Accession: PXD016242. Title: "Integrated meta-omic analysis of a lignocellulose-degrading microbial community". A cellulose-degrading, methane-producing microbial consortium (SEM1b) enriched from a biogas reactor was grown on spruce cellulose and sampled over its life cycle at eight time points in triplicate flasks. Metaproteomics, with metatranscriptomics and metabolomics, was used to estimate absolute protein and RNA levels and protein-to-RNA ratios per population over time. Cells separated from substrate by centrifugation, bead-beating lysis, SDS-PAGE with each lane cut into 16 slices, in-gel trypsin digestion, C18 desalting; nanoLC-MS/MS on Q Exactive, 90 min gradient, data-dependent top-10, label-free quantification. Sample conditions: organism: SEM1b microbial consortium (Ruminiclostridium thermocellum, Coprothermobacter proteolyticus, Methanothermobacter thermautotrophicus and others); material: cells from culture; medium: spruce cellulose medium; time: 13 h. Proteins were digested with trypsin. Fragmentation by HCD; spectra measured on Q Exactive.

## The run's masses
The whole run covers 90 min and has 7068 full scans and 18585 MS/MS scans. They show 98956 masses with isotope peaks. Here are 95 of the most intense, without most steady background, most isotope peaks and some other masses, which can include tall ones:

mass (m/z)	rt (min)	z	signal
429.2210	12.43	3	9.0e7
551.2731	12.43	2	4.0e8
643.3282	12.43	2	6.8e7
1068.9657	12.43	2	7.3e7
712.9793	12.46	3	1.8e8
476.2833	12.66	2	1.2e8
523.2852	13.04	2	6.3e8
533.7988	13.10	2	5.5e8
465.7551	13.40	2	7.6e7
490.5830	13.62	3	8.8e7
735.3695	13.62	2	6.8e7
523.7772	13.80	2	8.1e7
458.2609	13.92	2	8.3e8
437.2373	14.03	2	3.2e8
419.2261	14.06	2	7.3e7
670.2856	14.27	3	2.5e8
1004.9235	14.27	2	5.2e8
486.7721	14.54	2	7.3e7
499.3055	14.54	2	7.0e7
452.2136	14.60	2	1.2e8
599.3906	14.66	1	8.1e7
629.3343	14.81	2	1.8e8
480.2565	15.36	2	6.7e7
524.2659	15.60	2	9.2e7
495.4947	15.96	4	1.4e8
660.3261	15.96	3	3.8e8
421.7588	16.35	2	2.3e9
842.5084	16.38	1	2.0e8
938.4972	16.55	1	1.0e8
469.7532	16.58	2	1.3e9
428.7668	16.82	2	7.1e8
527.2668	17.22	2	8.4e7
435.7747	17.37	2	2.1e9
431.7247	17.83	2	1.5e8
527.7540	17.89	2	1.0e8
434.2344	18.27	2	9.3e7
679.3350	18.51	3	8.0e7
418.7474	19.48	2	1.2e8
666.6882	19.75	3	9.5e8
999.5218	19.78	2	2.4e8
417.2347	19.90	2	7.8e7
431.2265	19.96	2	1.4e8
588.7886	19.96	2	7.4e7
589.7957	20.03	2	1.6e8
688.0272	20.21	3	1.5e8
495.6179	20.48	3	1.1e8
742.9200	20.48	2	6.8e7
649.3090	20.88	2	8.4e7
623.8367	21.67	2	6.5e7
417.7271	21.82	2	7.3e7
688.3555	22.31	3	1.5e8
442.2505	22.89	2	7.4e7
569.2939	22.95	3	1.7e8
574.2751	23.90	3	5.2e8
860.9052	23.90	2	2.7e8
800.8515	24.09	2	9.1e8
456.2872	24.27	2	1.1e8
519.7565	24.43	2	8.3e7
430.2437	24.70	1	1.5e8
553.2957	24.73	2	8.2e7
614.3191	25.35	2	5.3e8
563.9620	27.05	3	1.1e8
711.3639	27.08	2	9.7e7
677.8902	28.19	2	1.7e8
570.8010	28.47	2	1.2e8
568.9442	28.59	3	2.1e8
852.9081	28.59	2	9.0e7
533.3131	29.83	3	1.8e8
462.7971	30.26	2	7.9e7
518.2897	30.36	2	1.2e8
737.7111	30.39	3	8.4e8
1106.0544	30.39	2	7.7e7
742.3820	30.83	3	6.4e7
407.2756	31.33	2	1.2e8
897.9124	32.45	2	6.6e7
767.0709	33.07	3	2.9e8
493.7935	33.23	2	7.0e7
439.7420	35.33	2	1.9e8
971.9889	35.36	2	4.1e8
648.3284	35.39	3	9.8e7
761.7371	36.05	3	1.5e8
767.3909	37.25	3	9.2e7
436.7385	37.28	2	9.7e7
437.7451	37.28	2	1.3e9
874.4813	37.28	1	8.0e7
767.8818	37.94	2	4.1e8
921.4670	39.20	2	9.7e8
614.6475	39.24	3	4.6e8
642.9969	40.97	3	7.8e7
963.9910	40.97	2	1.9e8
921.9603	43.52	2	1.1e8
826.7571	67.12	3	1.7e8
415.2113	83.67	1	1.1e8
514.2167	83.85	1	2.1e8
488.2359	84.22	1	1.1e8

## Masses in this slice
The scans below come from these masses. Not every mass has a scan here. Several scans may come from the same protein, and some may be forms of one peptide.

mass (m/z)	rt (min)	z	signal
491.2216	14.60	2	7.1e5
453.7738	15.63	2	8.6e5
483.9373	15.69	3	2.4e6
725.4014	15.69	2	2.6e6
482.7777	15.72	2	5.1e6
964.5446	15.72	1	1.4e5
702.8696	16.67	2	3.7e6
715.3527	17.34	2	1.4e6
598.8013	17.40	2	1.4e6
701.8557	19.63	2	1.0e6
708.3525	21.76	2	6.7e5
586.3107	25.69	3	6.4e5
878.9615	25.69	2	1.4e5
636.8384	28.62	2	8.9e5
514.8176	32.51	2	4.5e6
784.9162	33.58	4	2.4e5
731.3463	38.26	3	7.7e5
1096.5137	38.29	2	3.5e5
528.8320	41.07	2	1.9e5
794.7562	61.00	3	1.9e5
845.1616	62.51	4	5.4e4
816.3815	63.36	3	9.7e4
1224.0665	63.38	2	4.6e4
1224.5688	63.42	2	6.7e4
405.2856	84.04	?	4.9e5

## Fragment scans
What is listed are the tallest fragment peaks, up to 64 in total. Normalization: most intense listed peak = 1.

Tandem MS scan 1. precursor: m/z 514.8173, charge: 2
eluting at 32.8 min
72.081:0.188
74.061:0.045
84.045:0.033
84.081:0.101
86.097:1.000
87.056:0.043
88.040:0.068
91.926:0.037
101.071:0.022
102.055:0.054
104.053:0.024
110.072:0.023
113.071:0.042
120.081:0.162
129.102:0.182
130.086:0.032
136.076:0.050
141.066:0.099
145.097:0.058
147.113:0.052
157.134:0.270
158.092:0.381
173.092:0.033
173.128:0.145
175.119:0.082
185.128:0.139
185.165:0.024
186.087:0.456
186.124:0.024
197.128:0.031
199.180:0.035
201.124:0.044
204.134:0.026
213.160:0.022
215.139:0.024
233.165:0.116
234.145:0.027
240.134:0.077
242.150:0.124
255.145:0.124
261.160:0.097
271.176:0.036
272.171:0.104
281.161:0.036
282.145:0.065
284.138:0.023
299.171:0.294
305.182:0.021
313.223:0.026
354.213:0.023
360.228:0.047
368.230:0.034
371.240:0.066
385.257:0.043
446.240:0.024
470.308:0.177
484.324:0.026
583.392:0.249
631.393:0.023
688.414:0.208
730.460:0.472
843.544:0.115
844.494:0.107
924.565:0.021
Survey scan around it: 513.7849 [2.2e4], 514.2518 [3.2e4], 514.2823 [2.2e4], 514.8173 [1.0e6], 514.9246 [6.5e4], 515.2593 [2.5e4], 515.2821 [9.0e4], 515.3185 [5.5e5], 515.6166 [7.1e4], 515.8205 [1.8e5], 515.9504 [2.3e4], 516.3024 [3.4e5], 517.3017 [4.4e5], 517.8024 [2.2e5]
Peak annotations:
mz,ion
175.119,y1
272.171,y2
371.240,y3
470.308,y4
583.392,y5
730.460,y6
843.544,y7
186.087,b2
299.171,b3
446.240,b4
255.145,y2-NH3
354.213,y3-NH3
281.161,b3-H2O
282.145,b3-NH3
87.056,a1
158.092,a2
271.176,a3
157.134,int. AI-CO
185.128,int. AI
185.165,int. IV-CO
197.128,int. VP
213.160,int. IV
233.165,int. IF-CO
261.160,int. IF
360.228,int. FIV
72.081,imm. V
86.097,imm. L/I
120.081,imm. F
Peptide: NAIFIVVPR
Match probability: 0.99
Protein: Probable nicotinate-nucleotide adenylyltransferase (nadD, B5Y804, Coprothermobacter proteolyticus)

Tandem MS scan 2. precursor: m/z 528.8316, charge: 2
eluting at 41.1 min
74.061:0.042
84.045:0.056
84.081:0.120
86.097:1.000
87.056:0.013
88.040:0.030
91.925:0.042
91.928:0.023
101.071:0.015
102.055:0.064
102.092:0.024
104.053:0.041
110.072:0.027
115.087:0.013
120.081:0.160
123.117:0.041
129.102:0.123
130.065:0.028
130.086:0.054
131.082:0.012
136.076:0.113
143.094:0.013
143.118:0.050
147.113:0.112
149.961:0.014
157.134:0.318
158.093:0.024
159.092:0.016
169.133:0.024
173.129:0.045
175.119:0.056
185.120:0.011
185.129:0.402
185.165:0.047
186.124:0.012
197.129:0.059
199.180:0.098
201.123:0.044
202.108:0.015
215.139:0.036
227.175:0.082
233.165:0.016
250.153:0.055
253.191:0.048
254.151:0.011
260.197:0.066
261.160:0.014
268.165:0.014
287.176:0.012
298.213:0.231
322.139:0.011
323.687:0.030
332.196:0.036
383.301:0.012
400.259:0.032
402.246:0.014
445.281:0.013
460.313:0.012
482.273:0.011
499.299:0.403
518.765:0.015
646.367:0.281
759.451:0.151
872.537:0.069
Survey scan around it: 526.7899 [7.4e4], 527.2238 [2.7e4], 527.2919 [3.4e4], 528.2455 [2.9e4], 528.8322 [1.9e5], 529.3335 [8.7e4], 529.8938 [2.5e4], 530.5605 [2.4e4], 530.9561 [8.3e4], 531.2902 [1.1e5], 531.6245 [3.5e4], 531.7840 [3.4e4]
Peak annotations:
mz,ion
175.119,y1
402.246,y4
499.299,y5
250.153,y5(2+)
646.367,y6
323.687,y6(2+)
759.451,y7
872.537,y8
185.129,b2
298.213,b3
158.093,y1-NH3
482.273,y5-NH3
157.134,a2
169.133,int. PV-CO
197.129,int. PV
199.180,int. LL-CO
227.175,int. LL
233.165,int. LF-CO
261.160,int. LF
268.165,int. PVA
86.097,imm. L/I
120.081,imm. F
Peptide: ALLLFPVAGR
Match probability: 0.99
Protein: Adenosylcobinamide-GDP ribazoletransferase (cobS, A3DK68, Acetivibrio thermocellus)

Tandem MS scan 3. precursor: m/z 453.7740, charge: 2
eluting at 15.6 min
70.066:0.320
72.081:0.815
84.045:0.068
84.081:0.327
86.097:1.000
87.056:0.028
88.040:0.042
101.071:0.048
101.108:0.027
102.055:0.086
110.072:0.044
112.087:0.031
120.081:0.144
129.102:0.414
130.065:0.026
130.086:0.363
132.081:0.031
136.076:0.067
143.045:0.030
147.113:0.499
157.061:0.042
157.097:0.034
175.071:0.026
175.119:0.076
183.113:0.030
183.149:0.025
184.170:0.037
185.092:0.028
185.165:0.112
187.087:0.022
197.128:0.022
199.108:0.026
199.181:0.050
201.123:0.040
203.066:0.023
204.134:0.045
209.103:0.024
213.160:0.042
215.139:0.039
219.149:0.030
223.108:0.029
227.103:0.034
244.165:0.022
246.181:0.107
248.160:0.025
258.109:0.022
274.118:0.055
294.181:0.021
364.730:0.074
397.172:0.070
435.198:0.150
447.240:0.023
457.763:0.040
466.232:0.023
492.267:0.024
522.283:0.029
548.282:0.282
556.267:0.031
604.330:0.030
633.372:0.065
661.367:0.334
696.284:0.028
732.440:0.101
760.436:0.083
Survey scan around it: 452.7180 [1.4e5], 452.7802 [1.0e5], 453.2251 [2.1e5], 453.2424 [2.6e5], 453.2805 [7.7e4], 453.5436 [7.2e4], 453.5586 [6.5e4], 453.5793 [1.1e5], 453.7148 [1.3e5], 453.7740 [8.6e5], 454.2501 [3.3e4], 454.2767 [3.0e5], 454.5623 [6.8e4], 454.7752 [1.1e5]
Peak annotations:
mz,ion
147.113,y1
246.181,y2
435.198,b3
548.282,b4
661.367,b5
760.436,b6
129.102,y1-H2O
130.086,y1-NH3
633.372,a5
732.440,a6
185.165,int. LV-CO
213.160,int. LV
72.081,imm. V
84.081,imm. K-NH3
86.097,imm. L/I
88.040,imm. D
101.108,imm. K
112.087,imm. R-NH3
136.076,imm. Y
Peptide: RYDLLVK
Match probability: 0.40
Protein: Probable nicotinate-nucleotide adenylyltransferase (nadD, B5Y804, Coprothermobacter proteolyticus), if the peptide is right

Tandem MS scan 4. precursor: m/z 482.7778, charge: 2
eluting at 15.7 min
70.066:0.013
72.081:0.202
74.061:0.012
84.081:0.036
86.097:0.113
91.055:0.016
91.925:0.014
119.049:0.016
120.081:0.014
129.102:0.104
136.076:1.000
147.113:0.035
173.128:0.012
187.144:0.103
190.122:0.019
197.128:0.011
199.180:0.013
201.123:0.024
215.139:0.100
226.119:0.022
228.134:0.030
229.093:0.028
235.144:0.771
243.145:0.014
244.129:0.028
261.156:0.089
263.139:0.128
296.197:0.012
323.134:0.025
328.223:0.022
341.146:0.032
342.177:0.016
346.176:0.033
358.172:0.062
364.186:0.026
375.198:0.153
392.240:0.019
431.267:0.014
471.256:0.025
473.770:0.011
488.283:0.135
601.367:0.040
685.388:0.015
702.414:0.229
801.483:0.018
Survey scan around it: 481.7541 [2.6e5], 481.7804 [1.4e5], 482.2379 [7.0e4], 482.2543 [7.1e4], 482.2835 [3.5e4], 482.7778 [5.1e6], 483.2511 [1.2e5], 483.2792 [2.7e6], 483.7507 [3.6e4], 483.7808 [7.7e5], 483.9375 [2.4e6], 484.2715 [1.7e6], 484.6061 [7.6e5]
Peak annotations:
mz,ion
147.113,y1
261.156,y2
375.198,y3
488.283,y4
601.367,y5
702.414,y6
801.483,y7
263.139,b2
364.186,b3
129.102,y1-H2O
243.145,y2-H2O
244.129,y2-NH3
358.172,y3-NH3
471.256,y4-NH3
685.388,y6-NH3
392.240,y7-H2O(2+)
346.176,b3-H2O
235.144,a2
473.770,precursor-H2O(2+)
173.128,int. VT-CO
187.144,int. TI-CO
197.128,int. TI-H2O
201.123,int. VT
215.139,int. TI
228.134,int. IN
229.093,int. NN
328.223,int. TII
342.177,int. INN
72.081,imm. V
74.061,imm. T
84.081,imm. K-NH3
86.097,imm. L/I
136.076,imm. Y
Peptide: YVTIINNK
Match probability: 0.99
Protein: CBM-cenC domain-containing protein (Cthe_3096, A3DK12, Acetivibrio thermocellus)

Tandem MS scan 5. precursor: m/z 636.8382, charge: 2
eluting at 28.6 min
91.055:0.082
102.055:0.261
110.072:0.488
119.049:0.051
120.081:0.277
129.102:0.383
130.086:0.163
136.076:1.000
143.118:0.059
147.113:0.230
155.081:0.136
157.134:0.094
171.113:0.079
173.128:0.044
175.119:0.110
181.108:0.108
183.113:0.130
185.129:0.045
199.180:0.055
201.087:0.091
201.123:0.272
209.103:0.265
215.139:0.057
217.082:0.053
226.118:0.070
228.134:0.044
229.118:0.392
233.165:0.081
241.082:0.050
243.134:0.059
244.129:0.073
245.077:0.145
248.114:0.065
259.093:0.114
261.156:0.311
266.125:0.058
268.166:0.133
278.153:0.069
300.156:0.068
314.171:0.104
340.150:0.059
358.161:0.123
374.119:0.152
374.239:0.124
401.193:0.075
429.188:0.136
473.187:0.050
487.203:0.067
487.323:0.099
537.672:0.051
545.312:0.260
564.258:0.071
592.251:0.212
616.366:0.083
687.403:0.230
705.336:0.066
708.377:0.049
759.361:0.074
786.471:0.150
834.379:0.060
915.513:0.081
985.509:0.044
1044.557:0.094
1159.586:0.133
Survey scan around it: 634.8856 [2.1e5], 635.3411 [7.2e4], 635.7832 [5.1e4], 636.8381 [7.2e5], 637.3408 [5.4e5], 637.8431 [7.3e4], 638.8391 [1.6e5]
Peak annotations:
mz,ion
147.113,y1
261.156,y2
374.239,y3
487.323,y4
616.366,y5
687.403,y6
786.471,y7
915.513,y8
1044.557,y9
1159.586,y10
229.118,b2
358.161,b3
487.203,b4
129.102,y1-H2O
130.086,y1-NH3
244.129,y2-NH3
340.150,b3-H2O
201.123,a2
300.156,int. EVA
314.171,int. AEL
374.119,int. DEE
473.187,int. DEEV
102.055,imm. E
Peptide: IDEEVAELINK
Match probability: 0.99
Protein: Hint domain-containing protein (Cthe_2854, A3DJC4, Acetivibrio thermocellus)

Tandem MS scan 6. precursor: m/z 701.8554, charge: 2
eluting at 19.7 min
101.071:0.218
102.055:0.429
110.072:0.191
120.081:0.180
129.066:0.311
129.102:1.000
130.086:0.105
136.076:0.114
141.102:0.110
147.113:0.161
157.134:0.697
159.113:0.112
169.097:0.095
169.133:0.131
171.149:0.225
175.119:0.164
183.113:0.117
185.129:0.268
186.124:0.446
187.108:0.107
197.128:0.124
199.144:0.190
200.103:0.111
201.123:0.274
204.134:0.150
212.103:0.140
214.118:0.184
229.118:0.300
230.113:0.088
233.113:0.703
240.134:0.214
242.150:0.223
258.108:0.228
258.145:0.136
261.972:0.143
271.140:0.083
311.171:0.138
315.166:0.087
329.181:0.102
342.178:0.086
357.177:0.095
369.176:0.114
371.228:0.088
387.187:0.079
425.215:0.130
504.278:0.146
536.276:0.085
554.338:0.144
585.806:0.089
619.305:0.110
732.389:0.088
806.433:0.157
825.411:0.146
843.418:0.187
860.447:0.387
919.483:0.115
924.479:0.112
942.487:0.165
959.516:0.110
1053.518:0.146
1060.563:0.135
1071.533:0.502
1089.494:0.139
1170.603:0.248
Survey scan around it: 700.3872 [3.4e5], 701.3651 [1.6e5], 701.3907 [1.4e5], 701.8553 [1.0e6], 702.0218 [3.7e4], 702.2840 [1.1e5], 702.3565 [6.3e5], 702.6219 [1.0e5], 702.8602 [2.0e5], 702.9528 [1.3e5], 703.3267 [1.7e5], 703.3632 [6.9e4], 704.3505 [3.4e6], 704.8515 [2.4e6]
Peak annotations:
mz,ion
233.113,y2
258.145,b2
371.228,b3
843.418,b9
942.487,b10
1071.533,b11
536.276,b11(2+)
1170.603,b12
585.806,b12(2+)
240.134,b2-H2O
825.411,b9-H2O
924.479,b10-H2O
1053.518,b11-H2O
102.055,a1
200.103,int. AAG
Peptide: EKIEAAGGSVEVVD
Match probability: 0.90
Protein: Large ribosomal subunit protein uL15 (rplO, B5Y969, Coprothermobacter proteolyticus)
Another precursor seems to contribute: NVQTVGAIDVTER (2+, m/z 701.37): y1 175.119, b2 214.118, b3 342.178, y4 504.278, y5 619.305, y6 732.389, y8 860.447, y9 959.516, y10 1060.563

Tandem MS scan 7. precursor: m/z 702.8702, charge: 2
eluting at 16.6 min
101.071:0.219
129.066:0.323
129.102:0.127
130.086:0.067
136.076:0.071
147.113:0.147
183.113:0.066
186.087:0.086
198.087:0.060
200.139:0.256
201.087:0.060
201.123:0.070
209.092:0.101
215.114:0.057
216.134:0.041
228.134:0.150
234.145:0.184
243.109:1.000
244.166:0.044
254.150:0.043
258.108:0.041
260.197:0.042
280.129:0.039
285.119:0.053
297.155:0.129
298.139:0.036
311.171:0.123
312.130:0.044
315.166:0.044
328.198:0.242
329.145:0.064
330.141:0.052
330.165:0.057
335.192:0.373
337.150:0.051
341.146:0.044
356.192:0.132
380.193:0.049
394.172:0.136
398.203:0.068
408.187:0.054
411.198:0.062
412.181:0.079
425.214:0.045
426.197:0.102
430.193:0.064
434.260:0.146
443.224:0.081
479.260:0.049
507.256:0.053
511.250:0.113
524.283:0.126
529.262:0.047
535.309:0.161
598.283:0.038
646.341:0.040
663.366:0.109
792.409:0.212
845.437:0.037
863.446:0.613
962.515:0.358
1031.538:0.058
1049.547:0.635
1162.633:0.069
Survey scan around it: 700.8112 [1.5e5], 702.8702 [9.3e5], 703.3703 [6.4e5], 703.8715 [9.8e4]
Peak annotations:
mz,ion
147.113,y1
234.145,y2
335.192,y3
434.260,y4
535.309,y5
663.366,y6
792.409,y7
863.446,y8
962.515,y9
1049.547,y10
1162.633,y11
129.066,b2
243.109,b3
356.192,b4
443.224,b5
129.102,y1-H2O
130.086,y1-NH3
216.134,y2-H2O
646.341,y6-NH3
845.437,y8-H2O
1031.538,y10-H2O
425.214,b5-H2O
426.197,b5-NH3
524.283,b6-H2O
101.071,a2
215.114,a3
328.198,a4
183.113,int. LS-H2O
186.087,int. AN
200.139,int. NL-CO
201.087,int. AE
201.123,int. LS
228.134,int. NL
258.108,int. EQ
297.155,int. NLS-H2O
315.166,int. NLS
329.145,int. AEQ
430.193,int. AEQT
Peptide: GANLSVAEQTVTSK
Match probability: 0.99
Protein: CBM-cenC domain-containing protein (Cthe_3096, A3DK12, Acetivibrio thermocellus)

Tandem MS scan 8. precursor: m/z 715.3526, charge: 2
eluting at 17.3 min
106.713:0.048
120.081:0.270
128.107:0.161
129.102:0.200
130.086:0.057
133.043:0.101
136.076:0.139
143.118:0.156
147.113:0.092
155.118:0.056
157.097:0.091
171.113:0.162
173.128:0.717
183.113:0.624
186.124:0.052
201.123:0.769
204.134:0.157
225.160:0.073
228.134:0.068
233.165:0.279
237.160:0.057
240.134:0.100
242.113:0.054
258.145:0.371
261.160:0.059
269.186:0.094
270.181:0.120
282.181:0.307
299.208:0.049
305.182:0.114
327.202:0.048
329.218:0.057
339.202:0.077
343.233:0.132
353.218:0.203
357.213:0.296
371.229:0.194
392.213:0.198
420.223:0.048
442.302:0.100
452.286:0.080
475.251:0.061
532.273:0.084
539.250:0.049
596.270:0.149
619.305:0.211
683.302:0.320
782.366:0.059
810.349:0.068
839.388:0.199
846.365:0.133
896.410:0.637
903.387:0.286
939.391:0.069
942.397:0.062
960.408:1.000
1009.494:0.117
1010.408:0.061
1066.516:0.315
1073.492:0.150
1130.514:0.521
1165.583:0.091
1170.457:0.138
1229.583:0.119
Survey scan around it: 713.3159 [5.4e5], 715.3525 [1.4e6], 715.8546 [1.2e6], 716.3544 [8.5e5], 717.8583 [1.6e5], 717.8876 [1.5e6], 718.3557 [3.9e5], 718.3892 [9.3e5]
Peak annotations:
mz,ion
147.113,y1
204.134,y2
305.182,y3
392.213,y4
539.250,y5
596.270,y6
683.302,y7
846.365,y8
903.387,y9
960.408,y10
1073.492,y11
1130.514,y12
1229.583,y13
201.123,b2
357.213,b4
129.102,y1-H2O
130.086,y1-NH3
186.124,y2-H2O
475.251,y5-CH4SO
532.273,y6-CH4SO
619.305,y7-CH4SO
782.366,y8-CH4SO
839.388,y9-CH4SO
896.410,y10-CH4SO
942.397,y10-H2O
1009.494,y11-CH4SO
1066.516,y12-CH4SO
1165.583,y13-CH4SO
183.113,b2-H2O
282.181,b3-H2O
339.202,b4-H2O
452.286,b5-H2O
173.128,a2
329.218,a4
143.118,int. GL-CO
157.097,int. VG
171.113,int. GL
228.134,int. GLG
240.134,int. TVG-H2O
258.145,int. TVG
270.181,int. VGL
327.202,int. VGLG
371.229,int. TVGL
136.076,imm. Y
Peptide: VTVGLGGYSGM[Oxidation]STGK
Match probability: 0.99
Protein: CBM-cenC domain-containing protein (Cthe_3096, A3DK12, Acetivibrio thermocellus)

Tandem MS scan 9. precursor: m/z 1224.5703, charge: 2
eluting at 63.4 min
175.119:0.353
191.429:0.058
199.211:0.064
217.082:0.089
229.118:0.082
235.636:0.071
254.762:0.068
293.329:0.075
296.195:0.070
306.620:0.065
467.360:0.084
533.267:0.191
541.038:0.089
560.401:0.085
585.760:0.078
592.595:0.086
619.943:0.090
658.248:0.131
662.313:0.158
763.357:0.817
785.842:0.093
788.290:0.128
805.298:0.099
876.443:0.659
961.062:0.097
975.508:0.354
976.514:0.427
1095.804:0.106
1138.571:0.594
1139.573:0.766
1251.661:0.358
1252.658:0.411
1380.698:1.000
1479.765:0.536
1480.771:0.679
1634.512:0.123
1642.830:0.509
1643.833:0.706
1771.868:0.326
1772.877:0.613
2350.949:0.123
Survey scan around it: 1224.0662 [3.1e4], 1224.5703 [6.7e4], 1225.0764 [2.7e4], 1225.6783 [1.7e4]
Peak annotations:
mz,ion
175.119,y1
533.267,y5
662.313,y6
763.357,y7
876.443,y8
975.508,y9
1138.571,y10
1251.661,y11
1380.698,y12
1479.765,y13
1642.830,y14
1771.868,y15
805.298,b7
658.248,b6-H2O
217.082,int. TD
229.118,int. VE
976.514,y9 M+1
1139.573,y10 M+1
1252.658,y11 M+1
1480.771,y13 M+1
1643.833,y14 M+1
1772.877,y15 M+1
Peptide: GTTDDWEYVELYVITESGVDR as its M+1 isotope
Match probability: 0.99
Protein: CBM-cenC domain-containing protein (Cthe_3096, A3DK12, Acetivibrio thermocellus)

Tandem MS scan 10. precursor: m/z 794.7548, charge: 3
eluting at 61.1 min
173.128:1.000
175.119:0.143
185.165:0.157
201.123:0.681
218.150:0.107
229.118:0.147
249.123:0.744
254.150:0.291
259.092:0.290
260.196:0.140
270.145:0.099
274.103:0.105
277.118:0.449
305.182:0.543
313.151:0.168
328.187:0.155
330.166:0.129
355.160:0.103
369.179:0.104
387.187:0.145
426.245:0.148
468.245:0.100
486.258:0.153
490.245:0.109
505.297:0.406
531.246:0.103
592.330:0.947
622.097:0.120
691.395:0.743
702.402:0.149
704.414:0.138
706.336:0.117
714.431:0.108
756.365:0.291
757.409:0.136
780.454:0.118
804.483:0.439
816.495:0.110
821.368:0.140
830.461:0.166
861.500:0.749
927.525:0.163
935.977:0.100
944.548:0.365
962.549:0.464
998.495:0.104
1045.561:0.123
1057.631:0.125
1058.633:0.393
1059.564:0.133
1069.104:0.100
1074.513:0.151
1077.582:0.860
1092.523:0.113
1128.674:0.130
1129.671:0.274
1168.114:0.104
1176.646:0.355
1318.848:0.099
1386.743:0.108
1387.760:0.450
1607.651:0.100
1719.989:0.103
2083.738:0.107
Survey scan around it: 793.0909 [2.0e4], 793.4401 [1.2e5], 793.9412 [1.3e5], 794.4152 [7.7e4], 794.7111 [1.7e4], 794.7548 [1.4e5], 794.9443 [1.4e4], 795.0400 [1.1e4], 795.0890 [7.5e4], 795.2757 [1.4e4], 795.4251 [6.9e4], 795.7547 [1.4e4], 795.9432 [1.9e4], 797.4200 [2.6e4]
Peak annotations:
mz,ion
218.150,y2
305.182,y3
505.297,y5
592.330,y6
691.395,y7
804.483,y8
861.500,y9
962.549,y10
1077.582,y11
1176.646,y12
706.336,b7
821.368,b8
1092.523,b11
201.123,y2-NH3
944.548,y10-H2O
1059.564,y11-H2O
1074.513,b11-H2O
229.118,int. DI
274.103,int. DTG
328.187,int. VDI
387.187,int. DIGT
Peptide: FDSGTVVDIGTLVDTGLVSSLSAK as its M+1 isotope
Match probability: 0.99
Protein: Large ribosomal subunit protein uL15 (rplO, B5Y969, Coprothermobacter proteolyticus)

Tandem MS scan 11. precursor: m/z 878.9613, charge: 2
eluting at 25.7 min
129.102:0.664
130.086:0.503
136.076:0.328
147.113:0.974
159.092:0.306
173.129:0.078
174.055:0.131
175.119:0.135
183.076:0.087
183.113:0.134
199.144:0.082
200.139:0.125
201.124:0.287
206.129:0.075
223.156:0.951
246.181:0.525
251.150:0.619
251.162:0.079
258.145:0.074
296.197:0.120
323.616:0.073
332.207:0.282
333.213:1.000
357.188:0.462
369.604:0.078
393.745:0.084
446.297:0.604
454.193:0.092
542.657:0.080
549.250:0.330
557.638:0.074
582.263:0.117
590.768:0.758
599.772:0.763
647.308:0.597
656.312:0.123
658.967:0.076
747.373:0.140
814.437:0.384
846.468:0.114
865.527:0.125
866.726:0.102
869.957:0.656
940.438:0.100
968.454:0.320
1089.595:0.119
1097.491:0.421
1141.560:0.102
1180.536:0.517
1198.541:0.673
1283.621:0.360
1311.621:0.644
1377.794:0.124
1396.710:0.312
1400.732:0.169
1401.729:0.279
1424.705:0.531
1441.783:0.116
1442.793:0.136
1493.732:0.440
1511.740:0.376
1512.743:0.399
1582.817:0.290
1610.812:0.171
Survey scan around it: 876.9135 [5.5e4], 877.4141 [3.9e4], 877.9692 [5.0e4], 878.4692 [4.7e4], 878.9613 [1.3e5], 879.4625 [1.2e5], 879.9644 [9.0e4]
Peak annotations:
mz,ion
147.113,y1
246.181,y2
333.213,y3
446.297,y4
1400.732,y12
814.437,y14(2+)
357.188,b3
968.454,b8
1097.491,b9
549.250,b9(2+)
1198.541,b10
599.772,b10(2+)
1311.621,b11
656.312,b11(2+)
1424.705,b12
1511.740,b13
1610.812,b14
129.102,y1-H2O
130.086,y1-NH3
183.076,b2-H2O
1180.536,b10-H2O
590.768,b10-H2O(2+)
647.308,b11-H2O(2+)
1493.732,b13-H2O
747.373,b13-H2O(2+)
1283.621,a11
1396.710,a12
1582.817,a14
869.957,precursor-H2O(2+)
173.129,int. LS-CO
183.113,int. LS-H2O
201.124,int. LS
136.076,imm. Y
1401.729,y12 M+1
1512.743,b13 M+1
Peptide: EARPTYSYETILSVK
Match probability: 0.99
Protein: Probable nicotinate-nucleotide adenylyltransferase (nadD, B5Y804, Coprothermobacter proteolyticus)

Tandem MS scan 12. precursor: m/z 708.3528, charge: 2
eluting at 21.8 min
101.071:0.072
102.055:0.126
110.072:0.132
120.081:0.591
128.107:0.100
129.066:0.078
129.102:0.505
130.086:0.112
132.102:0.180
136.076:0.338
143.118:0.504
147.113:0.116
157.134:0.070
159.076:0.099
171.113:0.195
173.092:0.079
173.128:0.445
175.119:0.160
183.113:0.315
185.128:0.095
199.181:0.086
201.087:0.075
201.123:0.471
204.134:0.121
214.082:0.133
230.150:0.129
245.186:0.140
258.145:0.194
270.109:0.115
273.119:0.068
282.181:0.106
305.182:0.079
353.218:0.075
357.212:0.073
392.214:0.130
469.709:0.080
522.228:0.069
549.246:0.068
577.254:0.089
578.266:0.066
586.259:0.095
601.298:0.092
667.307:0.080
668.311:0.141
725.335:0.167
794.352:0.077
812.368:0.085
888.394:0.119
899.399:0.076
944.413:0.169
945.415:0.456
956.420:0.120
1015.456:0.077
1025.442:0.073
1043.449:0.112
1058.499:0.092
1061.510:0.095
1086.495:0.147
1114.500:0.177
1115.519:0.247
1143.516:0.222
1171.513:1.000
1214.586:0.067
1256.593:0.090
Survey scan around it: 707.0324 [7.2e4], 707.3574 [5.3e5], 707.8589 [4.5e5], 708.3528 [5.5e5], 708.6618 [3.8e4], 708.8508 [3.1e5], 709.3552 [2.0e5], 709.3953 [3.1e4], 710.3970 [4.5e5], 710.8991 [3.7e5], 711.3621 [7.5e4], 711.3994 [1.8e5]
Peak annotations:
mz,ion
147.113,y1
204.134,y2
305.182,y3
392.214,y4
667.307,y7
944.413,y10
201.123,b2
357.212,b4
129.102,y1-H2O
130.086,y1-NH3
812.368,y8-H2O
549.246,y12-NH3(2+)
183.113,b2-H2O
282.181,b3-H2O
173.128,a2
258.145,int. TVG
136.076,imm. Y
668.311,y7 M+1
945.415,y10 M+1
Peptide: VTVGLGGYSGMSTGK as its M+2 isotope
Match probability: 0.90
Protein: CBM-cenC domain-containing protein (Cthe_3096, A3DK12, Acetivibrio thermocellus)

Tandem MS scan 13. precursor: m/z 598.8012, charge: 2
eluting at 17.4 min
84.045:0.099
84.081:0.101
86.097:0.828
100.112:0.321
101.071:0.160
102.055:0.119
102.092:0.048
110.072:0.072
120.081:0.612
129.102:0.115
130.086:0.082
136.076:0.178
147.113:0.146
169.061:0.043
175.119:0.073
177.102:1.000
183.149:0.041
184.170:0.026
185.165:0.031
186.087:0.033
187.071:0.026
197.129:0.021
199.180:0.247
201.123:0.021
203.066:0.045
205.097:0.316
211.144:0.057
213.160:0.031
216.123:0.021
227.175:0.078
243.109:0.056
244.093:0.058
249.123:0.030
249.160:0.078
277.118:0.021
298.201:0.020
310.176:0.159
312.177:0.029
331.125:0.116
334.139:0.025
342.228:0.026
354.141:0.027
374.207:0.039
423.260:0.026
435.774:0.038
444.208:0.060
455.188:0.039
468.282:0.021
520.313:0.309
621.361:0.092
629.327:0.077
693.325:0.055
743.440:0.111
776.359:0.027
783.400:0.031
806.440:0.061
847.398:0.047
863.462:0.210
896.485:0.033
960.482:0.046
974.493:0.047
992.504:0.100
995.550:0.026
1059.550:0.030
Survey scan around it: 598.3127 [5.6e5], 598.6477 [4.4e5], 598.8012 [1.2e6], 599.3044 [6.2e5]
Peak annotations:
mz,ion
147.113,y1
310.176,y2
423.260,y3
520.313,y4
621.361,y5
806.440,y7
863.462,y8
992.504,y9
205.097,b2
334.139,b3
129.102,y1-H2O
130.086,y1-NH3
974.493,y9-H2O
177.102,a2
169.061,int. EG-H2O
183.149,int. PL-CO
186.087,int. GQ
187.071,int. EG
211.144,int. PL
243.109,int. GGQ
244.093,int. EGG
249.123,int. FE-CO
277.118,int. FE
374.207,int. PLY
84.045,imm. E-H2O
84.081,imm. K-NH3
86.097,imm. L/I
101.071,imm. Q
102.055,imm. E
120.081,imm. F
136.076,imm. Y
Peptide: GFEGGQTPLYK
Match probability: 0.99
Protein: Large ribosomal subunit protein uL15 (rplO, B5Y969, Coprothermobacter proteolyticus)

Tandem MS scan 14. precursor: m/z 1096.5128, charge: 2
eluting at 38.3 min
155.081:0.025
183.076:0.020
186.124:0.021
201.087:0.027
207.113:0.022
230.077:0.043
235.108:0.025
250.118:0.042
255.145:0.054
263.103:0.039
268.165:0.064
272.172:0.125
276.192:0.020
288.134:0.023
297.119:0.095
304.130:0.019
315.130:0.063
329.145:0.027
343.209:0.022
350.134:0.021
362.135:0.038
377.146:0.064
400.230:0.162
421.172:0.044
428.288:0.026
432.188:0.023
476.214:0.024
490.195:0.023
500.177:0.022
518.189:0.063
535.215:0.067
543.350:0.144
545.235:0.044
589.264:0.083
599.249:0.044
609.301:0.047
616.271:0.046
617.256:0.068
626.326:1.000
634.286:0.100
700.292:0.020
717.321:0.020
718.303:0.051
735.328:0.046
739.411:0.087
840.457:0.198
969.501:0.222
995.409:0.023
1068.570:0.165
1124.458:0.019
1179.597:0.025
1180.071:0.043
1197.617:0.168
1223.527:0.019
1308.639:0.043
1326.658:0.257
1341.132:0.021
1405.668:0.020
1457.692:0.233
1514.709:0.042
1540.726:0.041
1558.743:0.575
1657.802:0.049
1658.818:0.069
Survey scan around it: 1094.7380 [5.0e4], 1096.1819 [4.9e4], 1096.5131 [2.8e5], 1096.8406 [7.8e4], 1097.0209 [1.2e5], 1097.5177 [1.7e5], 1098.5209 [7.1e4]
Peak annotations:
mz,ion
272.172,y2
343.209,y3
400.230,y4
626.326,y6
739.411,y7
840.457,y8
969.501,y9
1068.570,y10
1197.617,y11
1326.658,y12
1457.692,y13
1558.743,y14
1657.802,y15
421.172,b4
535.215,b5
634.286,b6
735.328,b7
995.409,b9
1124.458,b10
1223.527,b11
255.145,y2-NH3
609.301,y6-NH3
1179.597,y11-H2O
1308.639,y12-H2O
1540.726,y14-H2O
288.134,b3-H2O
518.189,b5-NH3
616.271,b6-H2O
617.256,b6-NH3
717.321,b7-H2O
718.303,b7-NH3
207.113,int. SF-CO
230.077,int. DN
235.108,int. SF
263.103,int. FD
329.145,int. DNV
350.134,int. SFD
362.135,int. TME
377.146,int. FDN
476.214,int. FDNV
1658.818,y15 M+1
Peptide: ASFDNVTMEEVETIPEGAPR
Match probability: 0.99
Protein: CBM-cenC domain-containing protein (Cthe_3096, A3DK12, Acetivibrio thermocellus)

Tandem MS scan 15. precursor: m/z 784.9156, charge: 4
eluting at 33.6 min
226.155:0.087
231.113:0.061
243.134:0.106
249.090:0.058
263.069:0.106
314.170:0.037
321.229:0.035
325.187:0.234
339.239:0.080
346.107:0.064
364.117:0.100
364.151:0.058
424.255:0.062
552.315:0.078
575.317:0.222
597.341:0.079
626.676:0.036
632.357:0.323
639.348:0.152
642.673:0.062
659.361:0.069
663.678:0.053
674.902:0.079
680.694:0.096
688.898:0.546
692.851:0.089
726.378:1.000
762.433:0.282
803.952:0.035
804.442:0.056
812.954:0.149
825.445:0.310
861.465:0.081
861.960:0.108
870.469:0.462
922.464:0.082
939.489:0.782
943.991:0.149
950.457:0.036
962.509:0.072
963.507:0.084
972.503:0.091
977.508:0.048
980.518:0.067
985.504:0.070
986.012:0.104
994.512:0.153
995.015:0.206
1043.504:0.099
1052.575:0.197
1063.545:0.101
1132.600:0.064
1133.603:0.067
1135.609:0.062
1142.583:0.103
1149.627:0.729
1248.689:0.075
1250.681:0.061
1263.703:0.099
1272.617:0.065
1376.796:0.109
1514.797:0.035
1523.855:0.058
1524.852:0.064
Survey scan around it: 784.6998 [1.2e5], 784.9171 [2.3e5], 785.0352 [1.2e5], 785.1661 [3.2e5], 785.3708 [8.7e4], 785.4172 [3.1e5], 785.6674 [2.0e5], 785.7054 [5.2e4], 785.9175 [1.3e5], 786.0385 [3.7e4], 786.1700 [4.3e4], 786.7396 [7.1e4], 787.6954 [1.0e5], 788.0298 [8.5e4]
Peak annotations:
mz,ion
552.315,y4
639.348,y5
726.378,y6
825.445,y7
939.489,y8
1052.575,y9
1149.627,y10
575.317,y10(2+)
1250.681,y11
226.155,b2
339.239,b3
1263.703,b12
632.357,b12(2+)
1376.796,b13
688.898,b13(2+)
1523.855,b14
762.433,b14(2+)
812.954,b15(2+)
870.469,b16(2+)
943.991,b17(2+)
994.512,b18(2+)
922.464,y8-NH3
1132.600,y10-NH3
321.229,b3-H2O
803.952,b15-H2O(2+)
804.442,b15-NH3(2+)
861.465,b16-H2O(2+)
861.960,b16-NH3(2+)
985.504,b18-H2O(2+)
249.090,int. M[Oxidation]T
263.069,int. DM[Oxidation]
314.170,int. EAI
325.187,int. PIN
346.107,int. TDM[Oxidation]-H2O
364.117,int. TDM[Oxidation]
364.151,int. FTD
424.255,int. PINV
986.012,b18-H2O(2+) M+1
995.015,b18(2+) M+1
1133.603,y10-NH3 M+1
1524.852,b14 M+1
Peptide: KPITVARPEAEAIFTDM[Oxidation]TPINVSSTYIR
Match probability: 0.99
Protein: Probable nicotinate-nucleotide adenylyltransferase (nadD, B5Y804, Coprothermobacter proteolyticus)

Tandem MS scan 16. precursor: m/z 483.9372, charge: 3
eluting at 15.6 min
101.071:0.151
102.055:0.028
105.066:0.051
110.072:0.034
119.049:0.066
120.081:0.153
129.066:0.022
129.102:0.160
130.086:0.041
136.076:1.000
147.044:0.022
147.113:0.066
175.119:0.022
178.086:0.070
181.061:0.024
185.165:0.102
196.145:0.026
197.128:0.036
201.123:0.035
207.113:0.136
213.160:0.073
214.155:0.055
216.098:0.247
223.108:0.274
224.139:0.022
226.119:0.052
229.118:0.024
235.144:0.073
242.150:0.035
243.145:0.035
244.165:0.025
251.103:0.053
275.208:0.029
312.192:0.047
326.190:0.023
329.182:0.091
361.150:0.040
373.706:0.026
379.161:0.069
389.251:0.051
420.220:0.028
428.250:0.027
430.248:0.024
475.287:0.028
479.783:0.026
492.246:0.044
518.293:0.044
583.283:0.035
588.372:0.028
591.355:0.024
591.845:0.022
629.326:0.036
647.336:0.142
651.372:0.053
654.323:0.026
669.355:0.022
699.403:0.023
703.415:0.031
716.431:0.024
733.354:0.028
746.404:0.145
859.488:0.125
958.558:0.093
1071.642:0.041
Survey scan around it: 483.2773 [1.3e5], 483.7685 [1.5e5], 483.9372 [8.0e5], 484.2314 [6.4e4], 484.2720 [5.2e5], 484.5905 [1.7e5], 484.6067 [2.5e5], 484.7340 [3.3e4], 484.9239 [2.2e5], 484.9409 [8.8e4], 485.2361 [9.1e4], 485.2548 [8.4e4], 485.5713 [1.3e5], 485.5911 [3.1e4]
Peak annotations:
mz,ion
147.113,y1
275.208,y2
389.251,y3
518.293,y4
647.336,y5
746.404,y6
373.706,y6(2+)
859.488,y7
430.248,y7(2+)
958.558,y8
479.783,y8(2+)
1071.642,y9
251.103,b2
379.161,b3
492.246,b4
129.102,y1-H2O
130.086,y1-NH3
629.326,y5-H2O
591.845,y10-NH3(2+)
361.150,b3-H2O
223.108,a2
185.165,int. IV-CO
201.123,int. VE-CO
213.160,int. IV
214.155,int. QI-CO
216.098,int. SQ
229.118,int. VE
242.150,int. QI
243.145,int. NK
329.182,int. SQI
428.250,int. SQIV
101.071,imm. Q
102.055,imm. E
136.076,imm. Y
Peptide: YSQIVLVEENKK
Match probability: 0.99
Protein: CBM-cenC domain-containing protein (Cthe_3096, A3DK12, Acetivibrio thermocellus)

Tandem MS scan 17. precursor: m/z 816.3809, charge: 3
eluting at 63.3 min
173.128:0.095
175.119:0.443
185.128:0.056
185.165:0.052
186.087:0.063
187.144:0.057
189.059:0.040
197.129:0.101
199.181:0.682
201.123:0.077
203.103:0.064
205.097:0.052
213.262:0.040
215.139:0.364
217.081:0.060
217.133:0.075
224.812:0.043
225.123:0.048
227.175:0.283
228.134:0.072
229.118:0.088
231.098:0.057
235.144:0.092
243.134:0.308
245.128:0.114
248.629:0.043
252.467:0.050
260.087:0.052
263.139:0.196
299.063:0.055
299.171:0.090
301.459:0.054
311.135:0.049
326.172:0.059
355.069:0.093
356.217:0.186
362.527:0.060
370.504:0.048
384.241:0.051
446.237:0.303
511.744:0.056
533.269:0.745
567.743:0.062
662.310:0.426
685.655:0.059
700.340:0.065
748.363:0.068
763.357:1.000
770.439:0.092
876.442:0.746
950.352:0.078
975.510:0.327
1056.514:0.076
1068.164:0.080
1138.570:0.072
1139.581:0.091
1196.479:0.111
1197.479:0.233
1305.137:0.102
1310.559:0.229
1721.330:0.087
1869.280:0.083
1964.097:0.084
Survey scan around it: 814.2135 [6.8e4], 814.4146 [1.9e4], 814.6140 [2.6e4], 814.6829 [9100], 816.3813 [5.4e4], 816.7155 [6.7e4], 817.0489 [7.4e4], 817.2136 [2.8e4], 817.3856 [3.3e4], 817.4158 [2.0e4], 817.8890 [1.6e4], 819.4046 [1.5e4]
Peak annotations:
mz,ion
175.119,y1
446.237,y4
533.269,y5
662.310,y6
763.357,y7
876.442,y8
975.510,y9
1138.570,y10
1196.479,b10
950.352,b8-H2O
187.144,int. IT-CO
197.129,int. IT-H2O
201.123,int. VE-CO
203.103,int. TT
215.139,int. IT
217.081,int. TD
225.123,int. EL-H2O
229.118,int. VE
231.098,int. TE
235.144,int. YV-CO
243.134,int. EL
263.139,int. YV
1139.581,y10 M+1
Peptide: GTTDDWEYVELYVITESGVDR
Match probability: 0.90
Protein: CBM-cenC domain-containing protein (Cthe_3096, A3DK12, Acetivibrio thermocellus)

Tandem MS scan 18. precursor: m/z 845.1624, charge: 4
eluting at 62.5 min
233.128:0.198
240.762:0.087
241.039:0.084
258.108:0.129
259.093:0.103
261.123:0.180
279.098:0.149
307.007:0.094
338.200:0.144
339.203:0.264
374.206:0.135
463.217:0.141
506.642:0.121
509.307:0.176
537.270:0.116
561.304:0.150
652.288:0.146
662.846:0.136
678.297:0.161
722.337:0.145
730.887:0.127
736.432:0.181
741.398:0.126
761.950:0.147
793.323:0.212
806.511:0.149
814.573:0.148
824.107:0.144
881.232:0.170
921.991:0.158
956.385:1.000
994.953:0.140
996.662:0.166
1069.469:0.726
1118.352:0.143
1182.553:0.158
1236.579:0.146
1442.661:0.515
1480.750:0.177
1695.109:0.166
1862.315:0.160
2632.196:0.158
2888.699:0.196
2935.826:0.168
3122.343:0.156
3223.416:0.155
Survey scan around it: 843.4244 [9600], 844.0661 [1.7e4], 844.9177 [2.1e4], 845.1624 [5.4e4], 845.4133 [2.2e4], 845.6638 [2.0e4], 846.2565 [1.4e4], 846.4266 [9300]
Peak annotations: no assignments
Peptide: unknown

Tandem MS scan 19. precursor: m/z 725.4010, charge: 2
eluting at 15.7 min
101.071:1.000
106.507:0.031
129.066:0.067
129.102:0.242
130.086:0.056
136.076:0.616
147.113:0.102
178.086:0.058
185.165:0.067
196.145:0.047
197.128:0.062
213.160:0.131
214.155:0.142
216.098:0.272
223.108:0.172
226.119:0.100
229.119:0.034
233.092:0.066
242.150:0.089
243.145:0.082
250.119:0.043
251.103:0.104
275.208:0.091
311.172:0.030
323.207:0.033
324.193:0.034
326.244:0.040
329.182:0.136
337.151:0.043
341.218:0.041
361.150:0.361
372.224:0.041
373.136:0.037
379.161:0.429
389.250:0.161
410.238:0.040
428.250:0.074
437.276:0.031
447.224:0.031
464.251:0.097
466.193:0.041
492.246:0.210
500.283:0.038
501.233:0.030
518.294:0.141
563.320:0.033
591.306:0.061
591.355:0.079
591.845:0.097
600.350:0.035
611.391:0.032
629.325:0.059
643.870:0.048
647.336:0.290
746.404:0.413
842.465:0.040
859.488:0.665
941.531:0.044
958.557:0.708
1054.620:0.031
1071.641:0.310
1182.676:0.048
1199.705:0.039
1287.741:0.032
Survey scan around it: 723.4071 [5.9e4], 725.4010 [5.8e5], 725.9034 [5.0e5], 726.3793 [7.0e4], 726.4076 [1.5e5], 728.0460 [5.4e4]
Same neutral mass as scan 16, at another charge and at about the same time. Recurring here: scan 16's y2, y3, y4, y5, y6, y7, y8 and y9.
Peak annotations:
mz,ion
147.113,y1
275.208,y2
389.250,y3
518.294,y4
647.336,y5
746.404,y6
859.488,y7
958.557,y8
1071.641,y9
1199.705,y10
600.350,y10(2+)
643.870,y11(2+)
251.103,b2
379.161,b3
492.246,b4
129.102,y1-H2O
130.086,y1-NH3
372.224,y3-NH3
500.283,y4-H2O
629.325,y5-H2O
842.465,y7-NH3
941.531,y8-NH3
1054.620,y9-NH3
1182.676,y10-NH3
591.845,y10-NH3(2+)
233.092,b2-H2O
361.150,b3-H2O
223.108,a2
464.251,a4
185.165,int. IV-CO
213.160,int. IV
214.155,int. QI-CO
216.098,int. SQ
229.119,int. VE
242.150,int. QI
243.145,int. NK
311.172,int. SQI-H2O
326.244,int. IVL
329.182,int. SQI
341.218,int. QIV
373.136,int. EEN
428.250,int. SQIV
501.233,int. EENK
101.071,imm. Q
136.076,imm. Y
Peptide: YSQIVLVEENKK
Match probability: 0.99
Protein: CBM-cenC domain-containing protein (Cthe_3096, A3DK12, Acetivibrio thermocellus)

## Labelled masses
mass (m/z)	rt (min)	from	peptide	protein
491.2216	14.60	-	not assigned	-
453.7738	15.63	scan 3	RYDLLVK (only a guess)	nadD, if the peptide is right
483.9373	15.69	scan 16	YSQIVLVEENKK	CBM-cenC domain-containing protein (A3DK12)
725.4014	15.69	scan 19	YSQIVLVEENKK	CBM-cenC domain-containing protein (A3DK12)
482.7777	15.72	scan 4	YVTIINNK	CBM-cenC domain-containing protein (A3DK12)
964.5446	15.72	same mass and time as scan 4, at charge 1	YVTIINNK	CBM-cenC domain-containing protein (A3DK12)
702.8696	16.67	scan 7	GANLSVAEQTVTSK	CBM-cenC domain-containing protein (A3DK12)
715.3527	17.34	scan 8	VTVGLGGYSGM[Oxidation]STGK	CBM-cenC domain-containing protein (A3DK12)
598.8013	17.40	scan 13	GFEGGQTPLYK	rplO
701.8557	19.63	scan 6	EKIEAAGGSVEVVD	rplO
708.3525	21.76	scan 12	VTVGLGGYSGMSTGK as its M+2 isotope	CBM-cenC domain-containing protein (A3DK12)
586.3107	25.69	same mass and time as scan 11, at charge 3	EARPTYSYETILSVK	nadD
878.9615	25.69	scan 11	EARPTYSYETILSVK	nadD
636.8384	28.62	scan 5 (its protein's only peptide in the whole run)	IDEEVAELINK	Hint domain-containing protein (A3DJC4) (rests on one peptide)
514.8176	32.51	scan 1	NAIFIVVPR	nadD
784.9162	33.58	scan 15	KPITVARPEAEAIFTDM[Oxidation]TPINVSSTYIR	nadD
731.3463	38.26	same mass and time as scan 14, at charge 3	ASFDNVTMEEVETIPEGAPR	CBM-cenC domain-containing protein (A3DK12)
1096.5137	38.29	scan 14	ASFDNVTMEEVETIPEGAPR	CBM-cenC domain-containing protein (A3DK12)
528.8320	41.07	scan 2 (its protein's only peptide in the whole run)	ALLLFPVAGR	cobS (rests on one peptide)
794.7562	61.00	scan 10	FDSGTVVDIGTLVDTGLVSSLSAK as its M+1 isotope	rplO
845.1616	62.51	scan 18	not assigned	-
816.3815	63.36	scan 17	GTTDDWEYVELYVITESGVDR	CBM-cenC domain-containing protein (A3DK12)
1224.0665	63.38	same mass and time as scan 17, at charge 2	GTTDDWEYVELYVITESGVDR	CBM-cenC domain-containing protein (A3DK12)
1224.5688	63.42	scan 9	GTTDDWEYVELYVITESGVDR as its M+1 isotope	CBM-cenC domain-containing protein (A3DK12)
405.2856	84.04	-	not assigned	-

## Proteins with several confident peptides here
- Scans 1, 11 and 15: 3 peptides of Probable nicotinate-nucleotide adenylyltransferase (nadD, B5Y804, Coprothermobacter proteolyticus). These scans cover residues 83-97 and 128-164 of its 193 residues. Scan 3 may belong here too.
- Scans 4, 7, 8, 9, 12, 14, 16, 17 and 19: 6 peptides of CBM-cenC domain-containing protein (Cthe_3096, A3DK12, Acetivibrio thermocellus). These scans cover residues 73-80, 86-97, 115-128, 132-152 and 155-189 of its 311 residues.
- Scans 6, 10 and 13: 3 peptides of Large ribosomal subunit protein uL15 (rplO, B5Y969, Coprothermobacter proteolyticus). These scans cover residues 49-59, 87-110 and 136-149 of its 149 residues.